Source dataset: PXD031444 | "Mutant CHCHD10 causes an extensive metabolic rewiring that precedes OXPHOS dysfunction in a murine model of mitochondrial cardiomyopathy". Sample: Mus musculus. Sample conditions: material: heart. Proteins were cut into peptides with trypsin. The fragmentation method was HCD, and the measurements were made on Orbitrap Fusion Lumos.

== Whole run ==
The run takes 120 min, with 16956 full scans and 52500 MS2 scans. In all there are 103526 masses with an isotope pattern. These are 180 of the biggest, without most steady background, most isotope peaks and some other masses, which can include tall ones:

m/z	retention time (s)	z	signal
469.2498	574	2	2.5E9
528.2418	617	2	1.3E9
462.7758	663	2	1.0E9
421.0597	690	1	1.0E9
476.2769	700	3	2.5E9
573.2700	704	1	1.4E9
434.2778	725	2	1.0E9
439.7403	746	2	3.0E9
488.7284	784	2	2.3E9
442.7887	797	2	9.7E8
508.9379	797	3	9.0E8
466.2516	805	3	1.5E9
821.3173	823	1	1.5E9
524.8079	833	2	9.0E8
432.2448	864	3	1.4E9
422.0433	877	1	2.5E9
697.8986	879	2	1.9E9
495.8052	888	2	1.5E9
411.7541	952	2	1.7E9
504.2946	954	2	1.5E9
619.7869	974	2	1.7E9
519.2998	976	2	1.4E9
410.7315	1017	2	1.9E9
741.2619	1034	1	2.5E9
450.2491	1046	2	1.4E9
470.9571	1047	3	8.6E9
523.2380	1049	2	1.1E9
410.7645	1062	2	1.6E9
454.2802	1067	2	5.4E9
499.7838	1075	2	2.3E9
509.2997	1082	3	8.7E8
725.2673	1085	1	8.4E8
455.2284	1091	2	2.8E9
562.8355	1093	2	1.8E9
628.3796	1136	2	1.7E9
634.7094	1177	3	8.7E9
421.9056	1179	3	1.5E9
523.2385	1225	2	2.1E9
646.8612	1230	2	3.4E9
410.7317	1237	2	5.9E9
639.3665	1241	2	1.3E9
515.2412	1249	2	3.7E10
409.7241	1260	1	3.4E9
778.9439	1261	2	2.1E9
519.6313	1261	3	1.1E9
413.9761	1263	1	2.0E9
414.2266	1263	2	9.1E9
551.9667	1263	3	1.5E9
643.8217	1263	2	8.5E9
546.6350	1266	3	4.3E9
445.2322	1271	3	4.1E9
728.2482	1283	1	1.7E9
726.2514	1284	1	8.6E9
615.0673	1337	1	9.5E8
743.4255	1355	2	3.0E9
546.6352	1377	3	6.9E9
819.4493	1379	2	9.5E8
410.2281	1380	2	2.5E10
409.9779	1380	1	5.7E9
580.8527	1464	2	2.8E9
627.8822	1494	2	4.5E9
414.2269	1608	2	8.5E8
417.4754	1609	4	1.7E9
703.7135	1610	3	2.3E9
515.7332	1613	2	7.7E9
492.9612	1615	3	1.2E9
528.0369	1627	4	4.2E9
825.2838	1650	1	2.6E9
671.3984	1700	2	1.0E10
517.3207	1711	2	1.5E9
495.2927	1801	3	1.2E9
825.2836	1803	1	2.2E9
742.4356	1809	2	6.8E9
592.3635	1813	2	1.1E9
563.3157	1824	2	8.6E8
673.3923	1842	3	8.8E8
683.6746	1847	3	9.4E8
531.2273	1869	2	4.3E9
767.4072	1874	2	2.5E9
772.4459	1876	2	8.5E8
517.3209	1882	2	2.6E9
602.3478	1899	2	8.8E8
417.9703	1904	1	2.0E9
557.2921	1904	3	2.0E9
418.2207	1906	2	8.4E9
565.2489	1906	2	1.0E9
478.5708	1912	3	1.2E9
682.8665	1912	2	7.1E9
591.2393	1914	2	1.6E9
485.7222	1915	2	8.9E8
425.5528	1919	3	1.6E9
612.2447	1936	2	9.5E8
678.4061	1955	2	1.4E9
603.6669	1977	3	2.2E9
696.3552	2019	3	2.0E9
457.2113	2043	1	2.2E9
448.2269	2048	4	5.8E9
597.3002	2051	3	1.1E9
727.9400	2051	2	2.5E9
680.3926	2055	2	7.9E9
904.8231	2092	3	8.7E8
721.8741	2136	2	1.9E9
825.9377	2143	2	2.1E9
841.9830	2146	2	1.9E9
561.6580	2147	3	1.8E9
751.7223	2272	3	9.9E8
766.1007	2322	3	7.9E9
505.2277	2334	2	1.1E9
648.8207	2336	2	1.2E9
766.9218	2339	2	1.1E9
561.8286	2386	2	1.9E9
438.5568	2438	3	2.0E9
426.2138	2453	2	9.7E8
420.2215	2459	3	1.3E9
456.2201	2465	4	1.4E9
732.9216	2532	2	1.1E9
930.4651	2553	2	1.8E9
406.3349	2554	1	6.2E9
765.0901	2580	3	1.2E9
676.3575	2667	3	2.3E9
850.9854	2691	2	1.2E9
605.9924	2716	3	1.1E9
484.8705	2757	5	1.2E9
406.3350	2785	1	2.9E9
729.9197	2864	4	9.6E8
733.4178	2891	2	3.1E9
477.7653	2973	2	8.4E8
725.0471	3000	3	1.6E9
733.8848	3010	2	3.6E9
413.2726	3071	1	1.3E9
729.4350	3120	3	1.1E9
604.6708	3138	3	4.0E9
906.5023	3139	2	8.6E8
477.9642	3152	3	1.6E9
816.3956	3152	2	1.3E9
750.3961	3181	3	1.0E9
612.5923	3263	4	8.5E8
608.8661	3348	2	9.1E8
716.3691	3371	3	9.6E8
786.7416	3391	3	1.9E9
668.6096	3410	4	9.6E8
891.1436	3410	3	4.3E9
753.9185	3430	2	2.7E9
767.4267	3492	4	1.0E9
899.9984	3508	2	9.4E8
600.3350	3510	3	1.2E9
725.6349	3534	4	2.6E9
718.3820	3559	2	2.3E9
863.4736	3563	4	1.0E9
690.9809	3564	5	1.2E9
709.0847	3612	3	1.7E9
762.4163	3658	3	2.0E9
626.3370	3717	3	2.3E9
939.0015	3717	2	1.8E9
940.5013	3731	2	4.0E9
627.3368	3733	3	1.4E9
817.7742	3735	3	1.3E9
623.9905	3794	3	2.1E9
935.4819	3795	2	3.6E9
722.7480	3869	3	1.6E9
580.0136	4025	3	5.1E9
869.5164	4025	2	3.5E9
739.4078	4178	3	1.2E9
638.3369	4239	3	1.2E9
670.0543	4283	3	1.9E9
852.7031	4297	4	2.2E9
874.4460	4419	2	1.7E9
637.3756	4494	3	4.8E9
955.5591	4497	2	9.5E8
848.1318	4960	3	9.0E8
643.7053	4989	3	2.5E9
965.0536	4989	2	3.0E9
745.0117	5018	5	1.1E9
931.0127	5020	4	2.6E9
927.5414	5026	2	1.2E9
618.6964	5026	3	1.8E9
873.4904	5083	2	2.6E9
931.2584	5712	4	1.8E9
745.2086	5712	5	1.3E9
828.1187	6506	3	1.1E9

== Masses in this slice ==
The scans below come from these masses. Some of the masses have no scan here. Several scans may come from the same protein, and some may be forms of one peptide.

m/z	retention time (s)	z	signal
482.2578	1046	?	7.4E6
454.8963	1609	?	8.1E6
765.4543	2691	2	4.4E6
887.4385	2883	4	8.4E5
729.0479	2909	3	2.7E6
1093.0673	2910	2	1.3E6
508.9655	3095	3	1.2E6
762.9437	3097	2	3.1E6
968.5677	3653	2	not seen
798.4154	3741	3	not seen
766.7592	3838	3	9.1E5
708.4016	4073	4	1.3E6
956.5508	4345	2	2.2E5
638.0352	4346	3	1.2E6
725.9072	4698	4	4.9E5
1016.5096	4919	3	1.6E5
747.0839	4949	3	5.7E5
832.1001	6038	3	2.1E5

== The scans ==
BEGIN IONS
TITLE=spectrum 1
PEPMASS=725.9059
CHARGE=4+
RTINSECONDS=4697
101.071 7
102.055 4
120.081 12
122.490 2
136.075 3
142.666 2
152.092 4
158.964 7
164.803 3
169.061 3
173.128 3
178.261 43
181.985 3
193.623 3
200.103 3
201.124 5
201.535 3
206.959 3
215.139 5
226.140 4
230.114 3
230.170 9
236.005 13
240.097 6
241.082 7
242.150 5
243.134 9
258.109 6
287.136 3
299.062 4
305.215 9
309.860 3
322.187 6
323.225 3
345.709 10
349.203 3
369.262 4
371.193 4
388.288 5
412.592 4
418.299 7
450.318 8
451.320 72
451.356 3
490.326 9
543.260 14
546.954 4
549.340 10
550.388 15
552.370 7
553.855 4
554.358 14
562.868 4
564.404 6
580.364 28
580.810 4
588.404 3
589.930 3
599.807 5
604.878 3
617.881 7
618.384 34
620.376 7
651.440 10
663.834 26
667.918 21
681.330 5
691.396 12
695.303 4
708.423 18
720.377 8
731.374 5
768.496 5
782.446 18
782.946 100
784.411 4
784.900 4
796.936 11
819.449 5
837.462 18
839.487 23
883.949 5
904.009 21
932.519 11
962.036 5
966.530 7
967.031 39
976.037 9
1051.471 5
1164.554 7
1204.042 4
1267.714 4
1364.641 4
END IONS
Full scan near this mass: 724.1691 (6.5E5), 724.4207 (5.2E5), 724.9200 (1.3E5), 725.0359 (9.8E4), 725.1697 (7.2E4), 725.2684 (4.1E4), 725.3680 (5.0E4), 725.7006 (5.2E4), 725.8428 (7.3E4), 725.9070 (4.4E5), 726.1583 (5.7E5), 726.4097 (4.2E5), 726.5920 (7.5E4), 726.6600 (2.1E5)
Top candidate: (tmtpro)-QHEEQELQLQAQLQELSLK(tmtpro) - 99%
Explained peaks:
451.320,y1 +K(tmtpro)
564.404,y2 +L
651.440,y3 +S
543.260,b6^2
599.807,b7^2 +L
663.834,b8^2 +Q
720.377,b9^2 +L
784.411,b10^2 +Q
883.949,b12^2 +AQ
101.071,immonium Q
102.055,immonium E
305.215,intact tag

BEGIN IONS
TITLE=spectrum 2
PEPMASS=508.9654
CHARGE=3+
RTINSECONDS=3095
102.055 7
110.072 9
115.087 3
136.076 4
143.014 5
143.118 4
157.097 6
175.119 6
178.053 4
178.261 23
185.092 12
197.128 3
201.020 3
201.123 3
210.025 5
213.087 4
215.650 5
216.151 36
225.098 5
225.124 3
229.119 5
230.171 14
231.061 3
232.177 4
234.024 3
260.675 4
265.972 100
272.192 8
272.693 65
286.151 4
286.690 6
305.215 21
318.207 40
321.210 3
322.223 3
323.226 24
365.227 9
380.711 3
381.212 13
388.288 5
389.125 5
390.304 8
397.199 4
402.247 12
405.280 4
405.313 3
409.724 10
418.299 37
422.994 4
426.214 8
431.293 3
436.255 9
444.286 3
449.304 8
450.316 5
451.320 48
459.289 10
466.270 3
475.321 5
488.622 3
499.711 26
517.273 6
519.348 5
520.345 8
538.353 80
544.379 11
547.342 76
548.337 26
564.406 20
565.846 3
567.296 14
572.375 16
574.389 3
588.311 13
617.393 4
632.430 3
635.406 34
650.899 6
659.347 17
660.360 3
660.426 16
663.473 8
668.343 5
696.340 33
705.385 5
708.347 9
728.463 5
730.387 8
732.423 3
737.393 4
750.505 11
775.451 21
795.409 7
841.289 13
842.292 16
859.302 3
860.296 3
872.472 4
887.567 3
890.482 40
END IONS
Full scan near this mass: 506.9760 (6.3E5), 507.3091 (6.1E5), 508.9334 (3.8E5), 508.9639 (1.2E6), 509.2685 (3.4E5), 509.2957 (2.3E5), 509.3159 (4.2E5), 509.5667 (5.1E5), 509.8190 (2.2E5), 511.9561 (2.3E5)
Top candidate: (tmtpro)-LELDDPSK(tmtpro) - 99%
Explained peaks:
451.320,y1 +K(tmtpro)
538.353,y2 +S
635.406,y3 +P
318.207,y3^2
418.299,b1 +(tmtpro)-L
547.342,b2 +E
660.426,b3 +L
775.451,b4 +D
890.482,b5 +D
520.345,y2-H2O
260.675,y2-H2O^2
617.393,y3-H2O
732.423,y4-H2O
872.472,b5-H2O
390.304,a1
519.348,a2
632.430,a3
102.055,immonium E
305.215,intact tag

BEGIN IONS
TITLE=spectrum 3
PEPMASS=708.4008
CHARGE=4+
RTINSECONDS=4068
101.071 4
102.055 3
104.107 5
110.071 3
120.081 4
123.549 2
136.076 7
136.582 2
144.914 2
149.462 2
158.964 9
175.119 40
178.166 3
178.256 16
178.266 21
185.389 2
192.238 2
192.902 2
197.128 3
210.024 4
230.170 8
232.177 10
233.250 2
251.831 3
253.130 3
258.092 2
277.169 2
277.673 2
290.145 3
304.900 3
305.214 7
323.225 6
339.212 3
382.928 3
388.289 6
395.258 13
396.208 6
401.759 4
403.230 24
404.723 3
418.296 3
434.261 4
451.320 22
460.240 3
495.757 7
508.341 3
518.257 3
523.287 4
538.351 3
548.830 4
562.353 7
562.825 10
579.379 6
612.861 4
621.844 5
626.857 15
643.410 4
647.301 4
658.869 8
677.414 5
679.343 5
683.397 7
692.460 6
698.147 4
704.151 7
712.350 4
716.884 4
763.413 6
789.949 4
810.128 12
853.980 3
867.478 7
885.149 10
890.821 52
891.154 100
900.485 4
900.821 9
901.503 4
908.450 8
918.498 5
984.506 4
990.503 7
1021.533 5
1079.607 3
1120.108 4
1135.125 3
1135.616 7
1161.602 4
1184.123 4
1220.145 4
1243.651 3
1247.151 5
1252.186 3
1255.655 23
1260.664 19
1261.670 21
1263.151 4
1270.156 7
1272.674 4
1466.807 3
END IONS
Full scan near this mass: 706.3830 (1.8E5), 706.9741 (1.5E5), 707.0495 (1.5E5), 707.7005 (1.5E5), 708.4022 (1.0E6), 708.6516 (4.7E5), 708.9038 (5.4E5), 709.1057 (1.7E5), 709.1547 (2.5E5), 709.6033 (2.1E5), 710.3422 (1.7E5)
Top candidate: (tmtpro)-EK(tmtpro)EEQIC(cam)LLK(tmtpro)EDLDR - 99%
Explained peaks:
175.119,y1 +R
290.145,y2 +D
403.230,y3 +L
518.257,y4 +D
647.301,y5 +E
1079.607,y6 +K(tmtpro)
789.949,y10^2
853.980,y11^2 +Q
918.498,y12^2 +E
434.261,b1 +(tmtpro)-E
562.825,b4^2 +K(tmtpro)EE
626.857,b5^2 +Q
683.397,b6^2 +I
763.413,b7^2 +C(cam)
810.128,b12^3
704.151,precursor-NH3^4
101.071,immonium Q
102.055,immonium E
305.214,intact tag

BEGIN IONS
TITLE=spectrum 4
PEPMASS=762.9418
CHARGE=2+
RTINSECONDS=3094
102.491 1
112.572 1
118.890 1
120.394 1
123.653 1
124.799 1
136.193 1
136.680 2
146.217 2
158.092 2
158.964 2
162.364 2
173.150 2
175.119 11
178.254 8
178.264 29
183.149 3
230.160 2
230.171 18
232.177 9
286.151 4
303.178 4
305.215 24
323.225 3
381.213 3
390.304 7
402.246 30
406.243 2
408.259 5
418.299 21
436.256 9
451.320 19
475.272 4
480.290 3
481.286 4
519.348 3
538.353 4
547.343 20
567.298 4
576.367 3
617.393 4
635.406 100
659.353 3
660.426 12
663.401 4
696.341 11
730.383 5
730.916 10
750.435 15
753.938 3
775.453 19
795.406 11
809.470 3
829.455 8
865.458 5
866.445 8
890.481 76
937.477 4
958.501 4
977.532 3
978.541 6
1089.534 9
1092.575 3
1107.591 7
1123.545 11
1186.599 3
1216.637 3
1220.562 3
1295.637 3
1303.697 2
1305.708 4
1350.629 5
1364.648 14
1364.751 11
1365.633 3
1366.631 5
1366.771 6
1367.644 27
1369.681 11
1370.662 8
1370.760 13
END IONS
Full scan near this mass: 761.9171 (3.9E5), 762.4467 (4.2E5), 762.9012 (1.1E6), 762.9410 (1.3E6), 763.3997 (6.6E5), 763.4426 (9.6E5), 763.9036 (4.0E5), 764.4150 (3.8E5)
Same neutral mass as scan 2, in a different charge state and at about the same time. Recurring here: that scan's b1, b2, b3, b4, b5, y1, y2 and y3.
Top candidate: (tmtpro)-LELDDPSK(tmtpro) - 99%
Explained peaks:
451.320,y1 +K(tmtpro)
538.353,y2 +S
635.406,y3 +P
750.435,y4 +D
865.458,y5 +D
978.541,y6 +L
1107.591,y7 +E
418.299,b1 +(tmtpro)-L
547.343,b2 +E
660.426,b3 +L
775.453,b4 +D
890.481,b5 +D
617.393,y3-H2O
390.304,a1
519.348,a2
753.938,precursor-H2O^2
305.215,intact tag
Likely also present: (tmtpro)-MMEVAAADVQR, 2+, precursor 762.90. Ions: y1 175.119, y2 303.178, y3 402.246, b2 567.298, y6 659.353, b3 696.341, y7 730.383, b4 795.406, y8 829.455, b5 866.445, b6 937.477, y9 958.501, y10 1089.534, b8 1123.545

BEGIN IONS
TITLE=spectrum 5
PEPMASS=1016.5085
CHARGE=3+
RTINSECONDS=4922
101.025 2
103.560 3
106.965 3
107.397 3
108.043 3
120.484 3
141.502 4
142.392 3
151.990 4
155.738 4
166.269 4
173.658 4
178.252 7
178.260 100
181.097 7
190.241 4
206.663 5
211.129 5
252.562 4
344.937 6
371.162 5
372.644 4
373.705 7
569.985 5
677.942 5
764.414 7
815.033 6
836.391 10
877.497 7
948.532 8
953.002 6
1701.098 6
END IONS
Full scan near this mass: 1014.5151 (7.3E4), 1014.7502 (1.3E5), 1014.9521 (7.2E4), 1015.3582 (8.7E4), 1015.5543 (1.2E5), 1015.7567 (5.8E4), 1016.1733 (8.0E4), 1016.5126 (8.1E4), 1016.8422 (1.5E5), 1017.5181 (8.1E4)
Top candidate: (tmtpro)-GAETTLALPM(ox)ASDLELYDVTENSMR - 60%
Explained peaks:
836.391,y7
764.414,b5
877.497,b6 +L
948.532,b7 +A

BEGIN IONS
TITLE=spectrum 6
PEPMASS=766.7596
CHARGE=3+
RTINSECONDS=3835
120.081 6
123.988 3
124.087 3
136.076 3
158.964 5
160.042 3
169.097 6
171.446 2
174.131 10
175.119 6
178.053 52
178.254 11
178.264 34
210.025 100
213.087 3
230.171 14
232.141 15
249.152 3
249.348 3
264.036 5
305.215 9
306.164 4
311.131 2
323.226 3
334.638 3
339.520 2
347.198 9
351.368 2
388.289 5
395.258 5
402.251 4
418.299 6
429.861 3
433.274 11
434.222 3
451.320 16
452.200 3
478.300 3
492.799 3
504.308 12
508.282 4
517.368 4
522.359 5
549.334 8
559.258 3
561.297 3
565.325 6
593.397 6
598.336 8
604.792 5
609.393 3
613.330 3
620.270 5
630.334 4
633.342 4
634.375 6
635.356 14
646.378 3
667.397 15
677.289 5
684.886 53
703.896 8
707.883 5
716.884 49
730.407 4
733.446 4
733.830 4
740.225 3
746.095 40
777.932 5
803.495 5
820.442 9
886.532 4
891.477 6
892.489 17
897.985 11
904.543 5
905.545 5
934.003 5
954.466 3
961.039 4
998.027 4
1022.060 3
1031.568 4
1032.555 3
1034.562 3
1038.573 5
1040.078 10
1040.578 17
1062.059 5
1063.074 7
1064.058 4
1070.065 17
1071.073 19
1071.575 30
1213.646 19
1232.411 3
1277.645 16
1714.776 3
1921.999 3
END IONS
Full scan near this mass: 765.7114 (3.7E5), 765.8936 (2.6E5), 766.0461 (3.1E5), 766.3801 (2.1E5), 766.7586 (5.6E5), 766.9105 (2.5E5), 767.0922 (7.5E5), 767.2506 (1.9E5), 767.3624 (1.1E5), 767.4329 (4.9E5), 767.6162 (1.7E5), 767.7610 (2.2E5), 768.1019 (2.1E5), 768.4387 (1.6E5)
Top candidate: (tmtpro)-QAPEEK(tmtpro)DFLATVEGR - 90%
Explained peaks:
175.119,y1 +R
232.141,y2 +G
561.297,y5 +TVE
892.489,y8 +FLA
897.985,y13^2
433.274,b1 +(tmtpro)-Q
504.308,b2 +A
730.407,b4 +PE
646.378,b6^2 +EK(tmtpro)
703.896,b7^2 +D
961.039,b12-NH3^2
120.081,immonium F
305.215,intact tag

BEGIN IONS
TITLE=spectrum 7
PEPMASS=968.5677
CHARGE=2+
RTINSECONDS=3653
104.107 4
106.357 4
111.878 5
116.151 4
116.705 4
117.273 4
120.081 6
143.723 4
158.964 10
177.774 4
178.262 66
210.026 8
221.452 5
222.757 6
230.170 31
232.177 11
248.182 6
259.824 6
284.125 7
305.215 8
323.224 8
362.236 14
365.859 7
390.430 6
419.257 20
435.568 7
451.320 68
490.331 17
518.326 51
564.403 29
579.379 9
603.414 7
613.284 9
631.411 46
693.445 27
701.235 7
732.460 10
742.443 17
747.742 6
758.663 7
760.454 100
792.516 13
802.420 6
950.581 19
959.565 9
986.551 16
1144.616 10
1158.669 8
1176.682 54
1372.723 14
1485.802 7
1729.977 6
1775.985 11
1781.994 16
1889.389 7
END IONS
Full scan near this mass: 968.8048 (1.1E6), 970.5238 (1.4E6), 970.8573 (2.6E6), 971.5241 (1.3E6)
Top candidate: (tmtpro)-GGVLEPEGTVEIK(tmtpro) - 99%
Explained peaks:
451.320,y1 +K(tmtpro)
564.403,y2 +I
693.445,y3 +E
792.516,y4 +V
950.581,y6 +GT
1176.682,y8 +PE
362.236,b1 +(tmtpro)-G
419.257,b2 +G
518.326,b3 +V
631.411,b4 +L
760.454,b5 +E
986.551,b7 +PE
1144.616,b9 +GT
1372.723,b11 +VE
1485.802,b12 +I
1158.669,y8-H2O
742.443,b5-H2O
490.331,a3
603.414,a4
732.460,a5
959.565,precursor-H2O^2
284.125,PEG internal
613.284,PEGTVE internal
305.215,intact tag

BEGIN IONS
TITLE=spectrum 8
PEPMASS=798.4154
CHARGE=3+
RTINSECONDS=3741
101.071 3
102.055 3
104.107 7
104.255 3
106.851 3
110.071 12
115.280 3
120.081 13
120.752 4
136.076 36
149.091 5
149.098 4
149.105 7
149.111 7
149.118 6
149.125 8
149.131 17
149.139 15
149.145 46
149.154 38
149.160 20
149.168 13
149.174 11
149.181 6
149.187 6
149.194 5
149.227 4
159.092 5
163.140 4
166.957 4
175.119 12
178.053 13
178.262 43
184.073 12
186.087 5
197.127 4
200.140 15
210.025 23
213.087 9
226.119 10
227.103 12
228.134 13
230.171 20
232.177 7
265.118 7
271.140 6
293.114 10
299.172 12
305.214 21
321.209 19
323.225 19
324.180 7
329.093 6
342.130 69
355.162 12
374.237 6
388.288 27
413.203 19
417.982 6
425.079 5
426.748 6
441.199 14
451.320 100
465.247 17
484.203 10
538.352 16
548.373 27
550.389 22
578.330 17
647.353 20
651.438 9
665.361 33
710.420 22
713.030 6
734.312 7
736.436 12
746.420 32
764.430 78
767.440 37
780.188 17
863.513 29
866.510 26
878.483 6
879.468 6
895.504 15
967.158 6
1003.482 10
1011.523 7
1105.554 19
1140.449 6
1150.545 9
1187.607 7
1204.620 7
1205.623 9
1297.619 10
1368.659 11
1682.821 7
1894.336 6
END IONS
Top candidate: (tmtpro)-C(cam)ISVPEDVYEQGC(cam)VK(tmtpro) via the M+2 peak - 99%
Explained peaks:
451.320,y1 +K(tmtpro)
550.389,y2 +V
710.420,y3 +C(cam)
767.440,y4 +G
895.504,y5 +Q
1187.607,y7 +YE
465.247,b1 +(tmtpro)-C(cam)
578.330,b2 +I
665.361,b3 +S
764.430,b4 +V
1105.554,b7 +PED
1204.620,b8 +V
647.353,b3-H2O
746.420,b4-H2O
736.436,a4
342.130,PED internal
413.203,SVPE internal
441.199,VPED internal
101.071,immonium Q
102.055,immonium E
136.076,immonium Y
305.214,intact tag
1205.623,b8 13C

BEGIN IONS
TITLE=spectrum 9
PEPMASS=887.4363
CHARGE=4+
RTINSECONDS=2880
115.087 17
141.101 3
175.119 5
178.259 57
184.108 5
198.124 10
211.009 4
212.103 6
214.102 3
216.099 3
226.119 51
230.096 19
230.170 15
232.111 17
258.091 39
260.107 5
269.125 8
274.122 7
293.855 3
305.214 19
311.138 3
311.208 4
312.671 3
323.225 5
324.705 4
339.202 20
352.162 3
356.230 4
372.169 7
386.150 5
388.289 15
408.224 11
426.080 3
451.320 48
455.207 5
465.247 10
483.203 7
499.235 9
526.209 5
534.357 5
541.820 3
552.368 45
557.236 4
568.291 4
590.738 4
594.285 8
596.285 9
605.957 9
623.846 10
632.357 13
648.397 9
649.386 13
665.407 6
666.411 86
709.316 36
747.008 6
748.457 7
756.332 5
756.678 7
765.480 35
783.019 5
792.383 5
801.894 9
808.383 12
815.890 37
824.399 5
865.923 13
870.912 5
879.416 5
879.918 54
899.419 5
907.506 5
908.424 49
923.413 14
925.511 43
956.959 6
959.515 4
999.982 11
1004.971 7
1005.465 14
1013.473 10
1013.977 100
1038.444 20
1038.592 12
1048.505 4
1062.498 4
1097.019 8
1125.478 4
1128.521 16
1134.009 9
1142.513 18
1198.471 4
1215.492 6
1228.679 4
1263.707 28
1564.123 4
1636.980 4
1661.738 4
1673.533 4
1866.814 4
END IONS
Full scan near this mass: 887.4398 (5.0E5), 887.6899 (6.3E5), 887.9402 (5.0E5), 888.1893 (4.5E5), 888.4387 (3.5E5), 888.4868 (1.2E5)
Top candidate: (tmtpro)-C(cam)EDVDDC(cam)K(tmtpro)QGPNPC(cam)PQLC(cam)VNTK(tmtpro) - 99%
Explained peaks:
451.320,y1 +K(tmtpro)
552.368,y2 +T
666.411,y3 +N
765.480,y4 +V
925.511,y5 +C(cam)
1038.592,y6 +L
1263.707,y8 +PQ
632.357,y8^2
465.247,b1 +(tmtpro)-C(cam)
594.285,b2 +E
709.316,b3 +D
808.383,b4 +V
923.413,b5 +D
1038.444,b6 +D
1198.471,b7 +C(cam)
815.890,b8^2 +K(tmtpro)
879.918,b9^2 +Q
908.424,b10^2 +G
956.959,b11^2 +P
1013.977,b12^2 +N
1062.498,b13^2 +P
1142.513,b14^2 +C(cam)
534.357,y2-H2O
648.397,y3-H2O
649.386,y3-NH3
324.705,y3-H2O^2
748.457,y4-NH3
907.506,y5-H2O
623.846,y8-NH3^2
870.912,b9-H2O^2
899.419,b10-H2O^2
1004.971,b12-H2O^2
1005.465,b12-NH3^2
1134.009,b14-NH3^2
184.108,PN-CO internal
198.124,PQ-CO internal
212.103,PN internal
216.099,NT internal
226.119,PQ internal
230.096,PC(cam)-CO internal
232.111,C(cam)V-CO internal
258.091,PC(cam) internal
260.107,C(cam)V internal
269.125,GPN internal
274.122,LC(cam) internal
339.202,PQL internal
386.150,C(cam)PQ internal
483.203,PC(cam)PQ internal
499.235,C(cam)PQL internal
596.285,PC(cam)PQL internal
305.214,intact tag

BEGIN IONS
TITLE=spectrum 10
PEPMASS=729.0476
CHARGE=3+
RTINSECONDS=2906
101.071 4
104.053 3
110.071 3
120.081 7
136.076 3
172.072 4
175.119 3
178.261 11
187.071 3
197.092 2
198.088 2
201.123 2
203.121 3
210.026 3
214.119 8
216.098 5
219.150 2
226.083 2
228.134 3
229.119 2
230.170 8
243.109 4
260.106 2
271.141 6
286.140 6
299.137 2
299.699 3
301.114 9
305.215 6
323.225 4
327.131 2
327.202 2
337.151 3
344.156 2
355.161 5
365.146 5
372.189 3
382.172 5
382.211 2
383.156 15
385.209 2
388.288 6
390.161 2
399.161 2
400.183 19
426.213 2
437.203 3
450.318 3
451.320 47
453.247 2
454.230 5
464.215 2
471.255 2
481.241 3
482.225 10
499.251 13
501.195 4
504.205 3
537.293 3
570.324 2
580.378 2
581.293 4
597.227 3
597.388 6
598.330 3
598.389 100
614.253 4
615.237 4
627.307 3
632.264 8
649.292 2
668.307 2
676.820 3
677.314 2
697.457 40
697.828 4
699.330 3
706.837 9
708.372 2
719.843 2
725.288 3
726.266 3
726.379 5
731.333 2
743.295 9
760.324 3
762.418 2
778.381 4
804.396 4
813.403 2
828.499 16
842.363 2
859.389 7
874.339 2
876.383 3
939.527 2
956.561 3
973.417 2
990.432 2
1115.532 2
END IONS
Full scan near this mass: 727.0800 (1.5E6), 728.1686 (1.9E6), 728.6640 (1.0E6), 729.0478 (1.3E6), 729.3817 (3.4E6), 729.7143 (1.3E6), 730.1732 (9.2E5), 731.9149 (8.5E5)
Top candidate: VNGEVVQSSNTNQMVFK(tmtpro) - 99%
Explained peaks:
451.320,y1 +K(tmtpro)
598.389,y2 +F
299.699,y2^2
697.457,y3 +V
828.499,y4 +M
956.561,y5 +Q
214.119,b2 +VN
271.141,b3 +G
400.183,b4 +E
499.251,b5 +V
726.379,b7 +VQ
813.403,b8 +S
1115.532,b11 +SNT
580.378,y2-H2O
939.527,y5-NH3
197.092,b2-NH3
382.172,b4-H2O
383.156,b4-NH3
481.241,b5-H2O
482.225,b5-NH3
581.293,b6-NH3
708.372,b7-H2O
372.189,a4
471.255,a5
172.072,NG internal
187.071,GE internal
198.088,QS-H2O internal
201.123,EV-CO internal
216.098,QS internal
228.134,VQ internal
229.119,EV internal
243.109,NQ internal
260.106,QM internal
286.140,GEV internal
301.114,NGE internal
327.202,VVQ internal
344.156,TNQ internal
385.209,GEVV internal
390.161,SSNT internal
101.071,immonium Q
104.053,immonium M
120.081,immonium F
305.215,intact tag

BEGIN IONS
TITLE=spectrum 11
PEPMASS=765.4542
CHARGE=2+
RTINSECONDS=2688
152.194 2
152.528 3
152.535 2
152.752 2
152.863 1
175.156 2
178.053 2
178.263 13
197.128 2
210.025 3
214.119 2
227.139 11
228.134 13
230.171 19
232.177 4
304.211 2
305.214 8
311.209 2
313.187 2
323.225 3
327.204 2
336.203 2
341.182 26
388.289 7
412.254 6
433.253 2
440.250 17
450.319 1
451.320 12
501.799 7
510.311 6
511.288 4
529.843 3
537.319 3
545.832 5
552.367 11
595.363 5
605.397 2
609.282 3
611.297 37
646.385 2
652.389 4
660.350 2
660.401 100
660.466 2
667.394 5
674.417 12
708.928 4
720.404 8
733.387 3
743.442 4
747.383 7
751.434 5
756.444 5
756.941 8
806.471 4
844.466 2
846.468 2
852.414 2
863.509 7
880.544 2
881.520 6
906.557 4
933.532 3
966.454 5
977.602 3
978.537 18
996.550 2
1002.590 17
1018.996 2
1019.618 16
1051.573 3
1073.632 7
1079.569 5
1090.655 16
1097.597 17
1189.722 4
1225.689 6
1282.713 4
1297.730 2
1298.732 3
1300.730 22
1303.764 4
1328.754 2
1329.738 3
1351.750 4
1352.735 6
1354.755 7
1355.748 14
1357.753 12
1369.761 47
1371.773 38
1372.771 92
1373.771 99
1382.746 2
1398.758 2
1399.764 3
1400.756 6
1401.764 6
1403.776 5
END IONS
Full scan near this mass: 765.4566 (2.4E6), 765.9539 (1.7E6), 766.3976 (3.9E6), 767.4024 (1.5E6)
Top candidate: (ac)-ALNVAPVRDTK(tmtpro) - 99%
Explained peaks:
451.320,y1 +K(tmtpro)
552.367,y2 +T
667.394,y3 +D
1019.618,y6 +PVR
510.311,y6^2
1090.655,y7 +A
545.832,y7^2
1189.722,y8 +V
595.363,y8^2
1303.764,y9 +N
652.389,y9^2
708.928,y10^2 +L
227.139,b2 +(ac)-AL
341.182,b3 +N
440.250,b4 +V
511.288,b5 +A
863.509,b8 +PVR
978.537,b9 +D
806.471,y4-NH3
1002.590,y6-NH3
501.799,y6-NH3^2
1073.632,y7-NH3
537.319,y7-NH3^2
313.187,a3
412.254,a4
756.444,precursor-H2O^2
756.941,precursor-NH3^2
327.204,LNV internal
305.214,intact tag

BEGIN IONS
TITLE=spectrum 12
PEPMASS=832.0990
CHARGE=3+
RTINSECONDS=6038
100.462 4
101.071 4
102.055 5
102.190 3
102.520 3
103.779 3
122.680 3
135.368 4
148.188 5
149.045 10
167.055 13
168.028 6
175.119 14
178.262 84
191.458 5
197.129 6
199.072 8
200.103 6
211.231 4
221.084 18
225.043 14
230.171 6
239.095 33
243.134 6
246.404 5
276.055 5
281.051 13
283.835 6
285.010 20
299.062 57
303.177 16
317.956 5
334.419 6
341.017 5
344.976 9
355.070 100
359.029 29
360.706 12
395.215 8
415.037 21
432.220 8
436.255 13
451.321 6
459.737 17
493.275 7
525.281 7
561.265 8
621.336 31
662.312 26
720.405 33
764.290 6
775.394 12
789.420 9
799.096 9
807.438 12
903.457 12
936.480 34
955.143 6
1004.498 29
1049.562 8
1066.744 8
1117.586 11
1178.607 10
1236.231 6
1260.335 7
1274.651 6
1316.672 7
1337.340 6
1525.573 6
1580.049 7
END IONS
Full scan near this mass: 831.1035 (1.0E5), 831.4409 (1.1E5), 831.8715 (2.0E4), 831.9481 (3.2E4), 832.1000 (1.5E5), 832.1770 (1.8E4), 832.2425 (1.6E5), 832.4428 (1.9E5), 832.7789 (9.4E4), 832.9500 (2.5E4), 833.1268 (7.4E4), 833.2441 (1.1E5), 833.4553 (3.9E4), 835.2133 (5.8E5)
Top candidate: (tmtpro)-MGQVSELEAQLTQLTEEQR - 99%
Explained peaks:
175.119,y1 +R
303.177,y2 +Q
432.220,y3 +E
561.265,y4 +E
662.312,y5 +T
775.394,y6 +L
903.457,y7 +Q
1004.498,y8 +T
1117.586,y9 +L
1316.672,y11 +AQ
436.255,b1 +(tmtpro)-M
493.275,b2 +G
621.336,b3 +Q
720.405,b4 +V
807.438,b5 +S
936.480,b6 +E
1049.562,b7 +L
1178.607,b8 +E
789.420,b5-H2O
101.071,immonium Q
102.055,immonium E

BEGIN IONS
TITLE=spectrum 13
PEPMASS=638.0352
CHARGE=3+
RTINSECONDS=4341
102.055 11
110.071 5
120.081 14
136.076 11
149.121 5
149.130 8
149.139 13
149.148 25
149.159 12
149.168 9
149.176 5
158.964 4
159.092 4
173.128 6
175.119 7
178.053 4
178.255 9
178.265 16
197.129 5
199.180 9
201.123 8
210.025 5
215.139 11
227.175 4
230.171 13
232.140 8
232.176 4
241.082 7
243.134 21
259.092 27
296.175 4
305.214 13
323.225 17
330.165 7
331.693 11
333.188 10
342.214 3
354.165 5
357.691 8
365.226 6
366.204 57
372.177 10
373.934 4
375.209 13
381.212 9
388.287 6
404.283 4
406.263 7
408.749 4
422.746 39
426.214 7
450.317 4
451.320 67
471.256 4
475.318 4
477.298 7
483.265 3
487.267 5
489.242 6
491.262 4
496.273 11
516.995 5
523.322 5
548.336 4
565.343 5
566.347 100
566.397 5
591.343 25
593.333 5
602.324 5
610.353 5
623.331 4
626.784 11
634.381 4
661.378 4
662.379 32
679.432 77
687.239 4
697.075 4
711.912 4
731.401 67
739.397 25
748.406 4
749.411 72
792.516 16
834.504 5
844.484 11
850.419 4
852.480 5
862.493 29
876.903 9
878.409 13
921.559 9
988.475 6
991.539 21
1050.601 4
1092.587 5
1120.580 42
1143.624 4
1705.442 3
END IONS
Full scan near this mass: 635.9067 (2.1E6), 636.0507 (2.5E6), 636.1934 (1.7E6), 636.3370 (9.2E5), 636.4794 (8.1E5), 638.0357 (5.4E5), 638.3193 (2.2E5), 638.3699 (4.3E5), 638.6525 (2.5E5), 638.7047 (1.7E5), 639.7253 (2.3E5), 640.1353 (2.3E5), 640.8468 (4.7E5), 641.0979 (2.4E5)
Top candidate: (tmtpro)-TANASLEEIIDK(tmtpro) - 99%
Explained peaks:
451.320,y1 +K(tmtpro)
566.347,y2 +D
679.432,y3 +I
792.516,y4 +I
921.559,y5 +E
1050.601,y6 +E
661.378,y9^2 +ASL
406.263,b1 +(tmtpro)-T
477.298,b2 +A
591.343,b3 +N
662.379,b4 +A
749.411,b5 +S
862.493,b6 +L
991.539,b7 +E
1120.580,b8 +E
548.336,y2-H2O
731.401,b5-H2O
844.484,b6-H2O
634.381,a4
834.504,a6
1092.587,a8
173.128,SL-CO internal
199.180,II-CO internal
201.123,SL internal
215.139,LE-CO internal
227.175,II internal
241.082,EE-H2O internal
243.134,LE internal
259.092,EE internal
330.165,SLE internal
354.165,LEE-H2O internal
372.177,LEE internal
102.055,immonium E
305.214,intact tag

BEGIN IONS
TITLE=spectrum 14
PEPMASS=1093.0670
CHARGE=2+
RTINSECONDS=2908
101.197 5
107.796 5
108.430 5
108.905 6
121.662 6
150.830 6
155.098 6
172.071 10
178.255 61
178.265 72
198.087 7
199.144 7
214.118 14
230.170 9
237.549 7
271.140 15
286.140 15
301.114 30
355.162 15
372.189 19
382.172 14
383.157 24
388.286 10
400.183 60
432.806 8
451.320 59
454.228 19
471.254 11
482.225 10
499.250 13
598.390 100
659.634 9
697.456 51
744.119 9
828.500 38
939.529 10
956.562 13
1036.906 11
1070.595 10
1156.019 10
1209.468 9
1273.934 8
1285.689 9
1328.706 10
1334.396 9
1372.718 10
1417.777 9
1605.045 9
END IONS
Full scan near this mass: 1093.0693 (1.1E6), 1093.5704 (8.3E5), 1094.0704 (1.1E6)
Same neutral mass as scan 10, at another charge and at about the same time. Shared peaks include that scan's b3, b4, b5, y1, y2, y3, y4 and y5.
Top candidate: VNGEVVQSSNTNQMVFK(tmtpro) - 99%
Explained peaks:
451.320,y1 +K(tmtpro)
598.390,y2 +F
697.456,y3 +V
828.500,y4 +M
956.562,y5 +Q
1070.595,y6 +N
1285.689,y8 +NT
1372.718,y9 +S
214.118,b2 +VN
271.140,b3 +G
400.183,b4 +E
499.250,b5 +V
939.529,y5-NH3
382.172,b4-H2O
383.157,b4-NH3
482.225,b5-NH3
372.189,a4
471.254,a5
172.071,NG internal
199.144,VV internal
286.140,GEV internal
301.114,NGE internal

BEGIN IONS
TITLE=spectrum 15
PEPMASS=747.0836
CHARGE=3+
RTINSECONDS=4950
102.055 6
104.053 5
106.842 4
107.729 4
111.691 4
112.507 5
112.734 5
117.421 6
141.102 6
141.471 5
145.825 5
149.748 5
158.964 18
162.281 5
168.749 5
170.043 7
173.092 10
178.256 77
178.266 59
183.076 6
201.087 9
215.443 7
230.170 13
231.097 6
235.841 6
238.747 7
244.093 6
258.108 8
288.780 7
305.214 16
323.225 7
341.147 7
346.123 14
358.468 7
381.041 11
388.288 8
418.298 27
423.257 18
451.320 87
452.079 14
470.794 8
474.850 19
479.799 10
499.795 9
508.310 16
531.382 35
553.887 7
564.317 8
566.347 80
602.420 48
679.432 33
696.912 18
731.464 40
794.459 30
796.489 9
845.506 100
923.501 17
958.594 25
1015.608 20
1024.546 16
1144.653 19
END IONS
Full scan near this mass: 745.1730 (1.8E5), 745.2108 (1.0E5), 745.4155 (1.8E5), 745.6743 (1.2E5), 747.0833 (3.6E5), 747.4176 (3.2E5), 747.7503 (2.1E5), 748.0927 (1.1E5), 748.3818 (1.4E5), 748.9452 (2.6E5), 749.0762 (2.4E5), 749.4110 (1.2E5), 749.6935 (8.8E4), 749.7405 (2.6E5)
Top candidate: (tmtpro)-ILAENLGEATEDLDK(tmtpro) - 99%
Explained peaks:
451.320,y1 +K(tmtpro)
566.347,y2 +D
679.432,y3 +L
794.459,y4 +D
923.501,y5 +E
1024.546,y6 +T
418.298,b1 +(tmtpro)-I
531.382,b2 +L
602.420,b3 +A
731.464,b4 +E
845.506,b5 +N
958.594,b6 +L
1015.608,b7 +G
1144.653,b8 +E
173.092,AT internal
183.076,AE-H2O internal
201.087,AE internal
231.097,TE internal
244.093,EN internal
258.108,GEA internal
346.123,TED internal
102.055,immonium E
305.214,intact tag

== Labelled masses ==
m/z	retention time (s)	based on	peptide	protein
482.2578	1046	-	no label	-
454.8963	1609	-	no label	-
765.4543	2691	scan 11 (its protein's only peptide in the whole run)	(ac)-ALNVAPVRDTK(tmtpro)	Mbnl2 (rests on one peptide)
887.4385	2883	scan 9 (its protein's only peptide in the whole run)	(tmtpro)-C(cam)EDVDDC(cam)K(tmtpro)QGPNPC(cam)PQLC(cam)VNTK(tmtpro)	Thbd (rests on one peptide)
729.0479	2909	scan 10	VNGEVVQSSNTNQMVFK(tmtpro)	Fahd2a
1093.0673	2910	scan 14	VNGEVVQSSNTNQMVFK(tmtpro)	Fahd2a
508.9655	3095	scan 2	(tmtpro)-LELDDPSK(tmtpro)	Acacb
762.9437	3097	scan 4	(tmtpro)-LELDDPSK(tmtpro)	Acacb
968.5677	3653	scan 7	(tmtpro)-GGVLEPEGTVEIK(tmtpro)	Acacb
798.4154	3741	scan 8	(tmtpro)-C(cam)ISVPEDVYEQGC(cam)VK(tmtpro) via the M+2 peak	Acacb
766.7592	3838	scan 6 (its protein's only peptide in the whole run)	(tmtpro)-QAPEEK(tmtpro)DFLATVEGR	Gpkow (rests on one peptide)
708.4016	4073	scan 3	(tmtpro)-EK(tmtpro)EEQIC(cam)LLK(tmtpro)EDLDR	Golga4
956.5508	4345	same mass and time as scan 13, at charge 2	(tmtpro)-TANASLEEIIDK(tmtpro)	Vps13c
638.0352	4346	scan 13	(tmtpro)-TANASLEEIIDK(tmtpro)	Vps13c
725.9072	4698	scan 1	(tmtpro)-QHEEQELQLQAQLQELSLK(tmtpro)	Golga4
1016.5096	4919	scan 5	(tmtpro)-GAETTLALPM(ox)ASDLELYDVTENSMR (uncertain)	Col14a1, if the peptide is right
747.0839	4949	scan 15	(tmtpro)-ILAENLGEATEDLDK(tmtpro)	Vps13c
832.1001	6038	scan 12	(tmtpro)-MGQVSELEAQLTQLTEEQR	Golga4

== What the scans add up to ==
- Scans 1, 3 and 12: 3 peptides of Golgin subfamily A member 4 (Golga4, Q91VW5). These scans cover residues 1283-1301, 1417-1435 and 1491-1505 of its 2238 residues.
- Scans 2, 4, 7 and 8: 3 peptides of Acetyl-CoA carboxylase 2 (Acacb, E9Q4Z2). These scans cover residues 411-425, 951-958 and 2216-2228 of its 2448 residues.
- Scans 13 and 15: 2 peptides of Intermembrane lipid transfer protein VPS13C (Vps13c, Q8BX70). These scans cover residues 732-743 and 1364-1378 of its 3748 residues.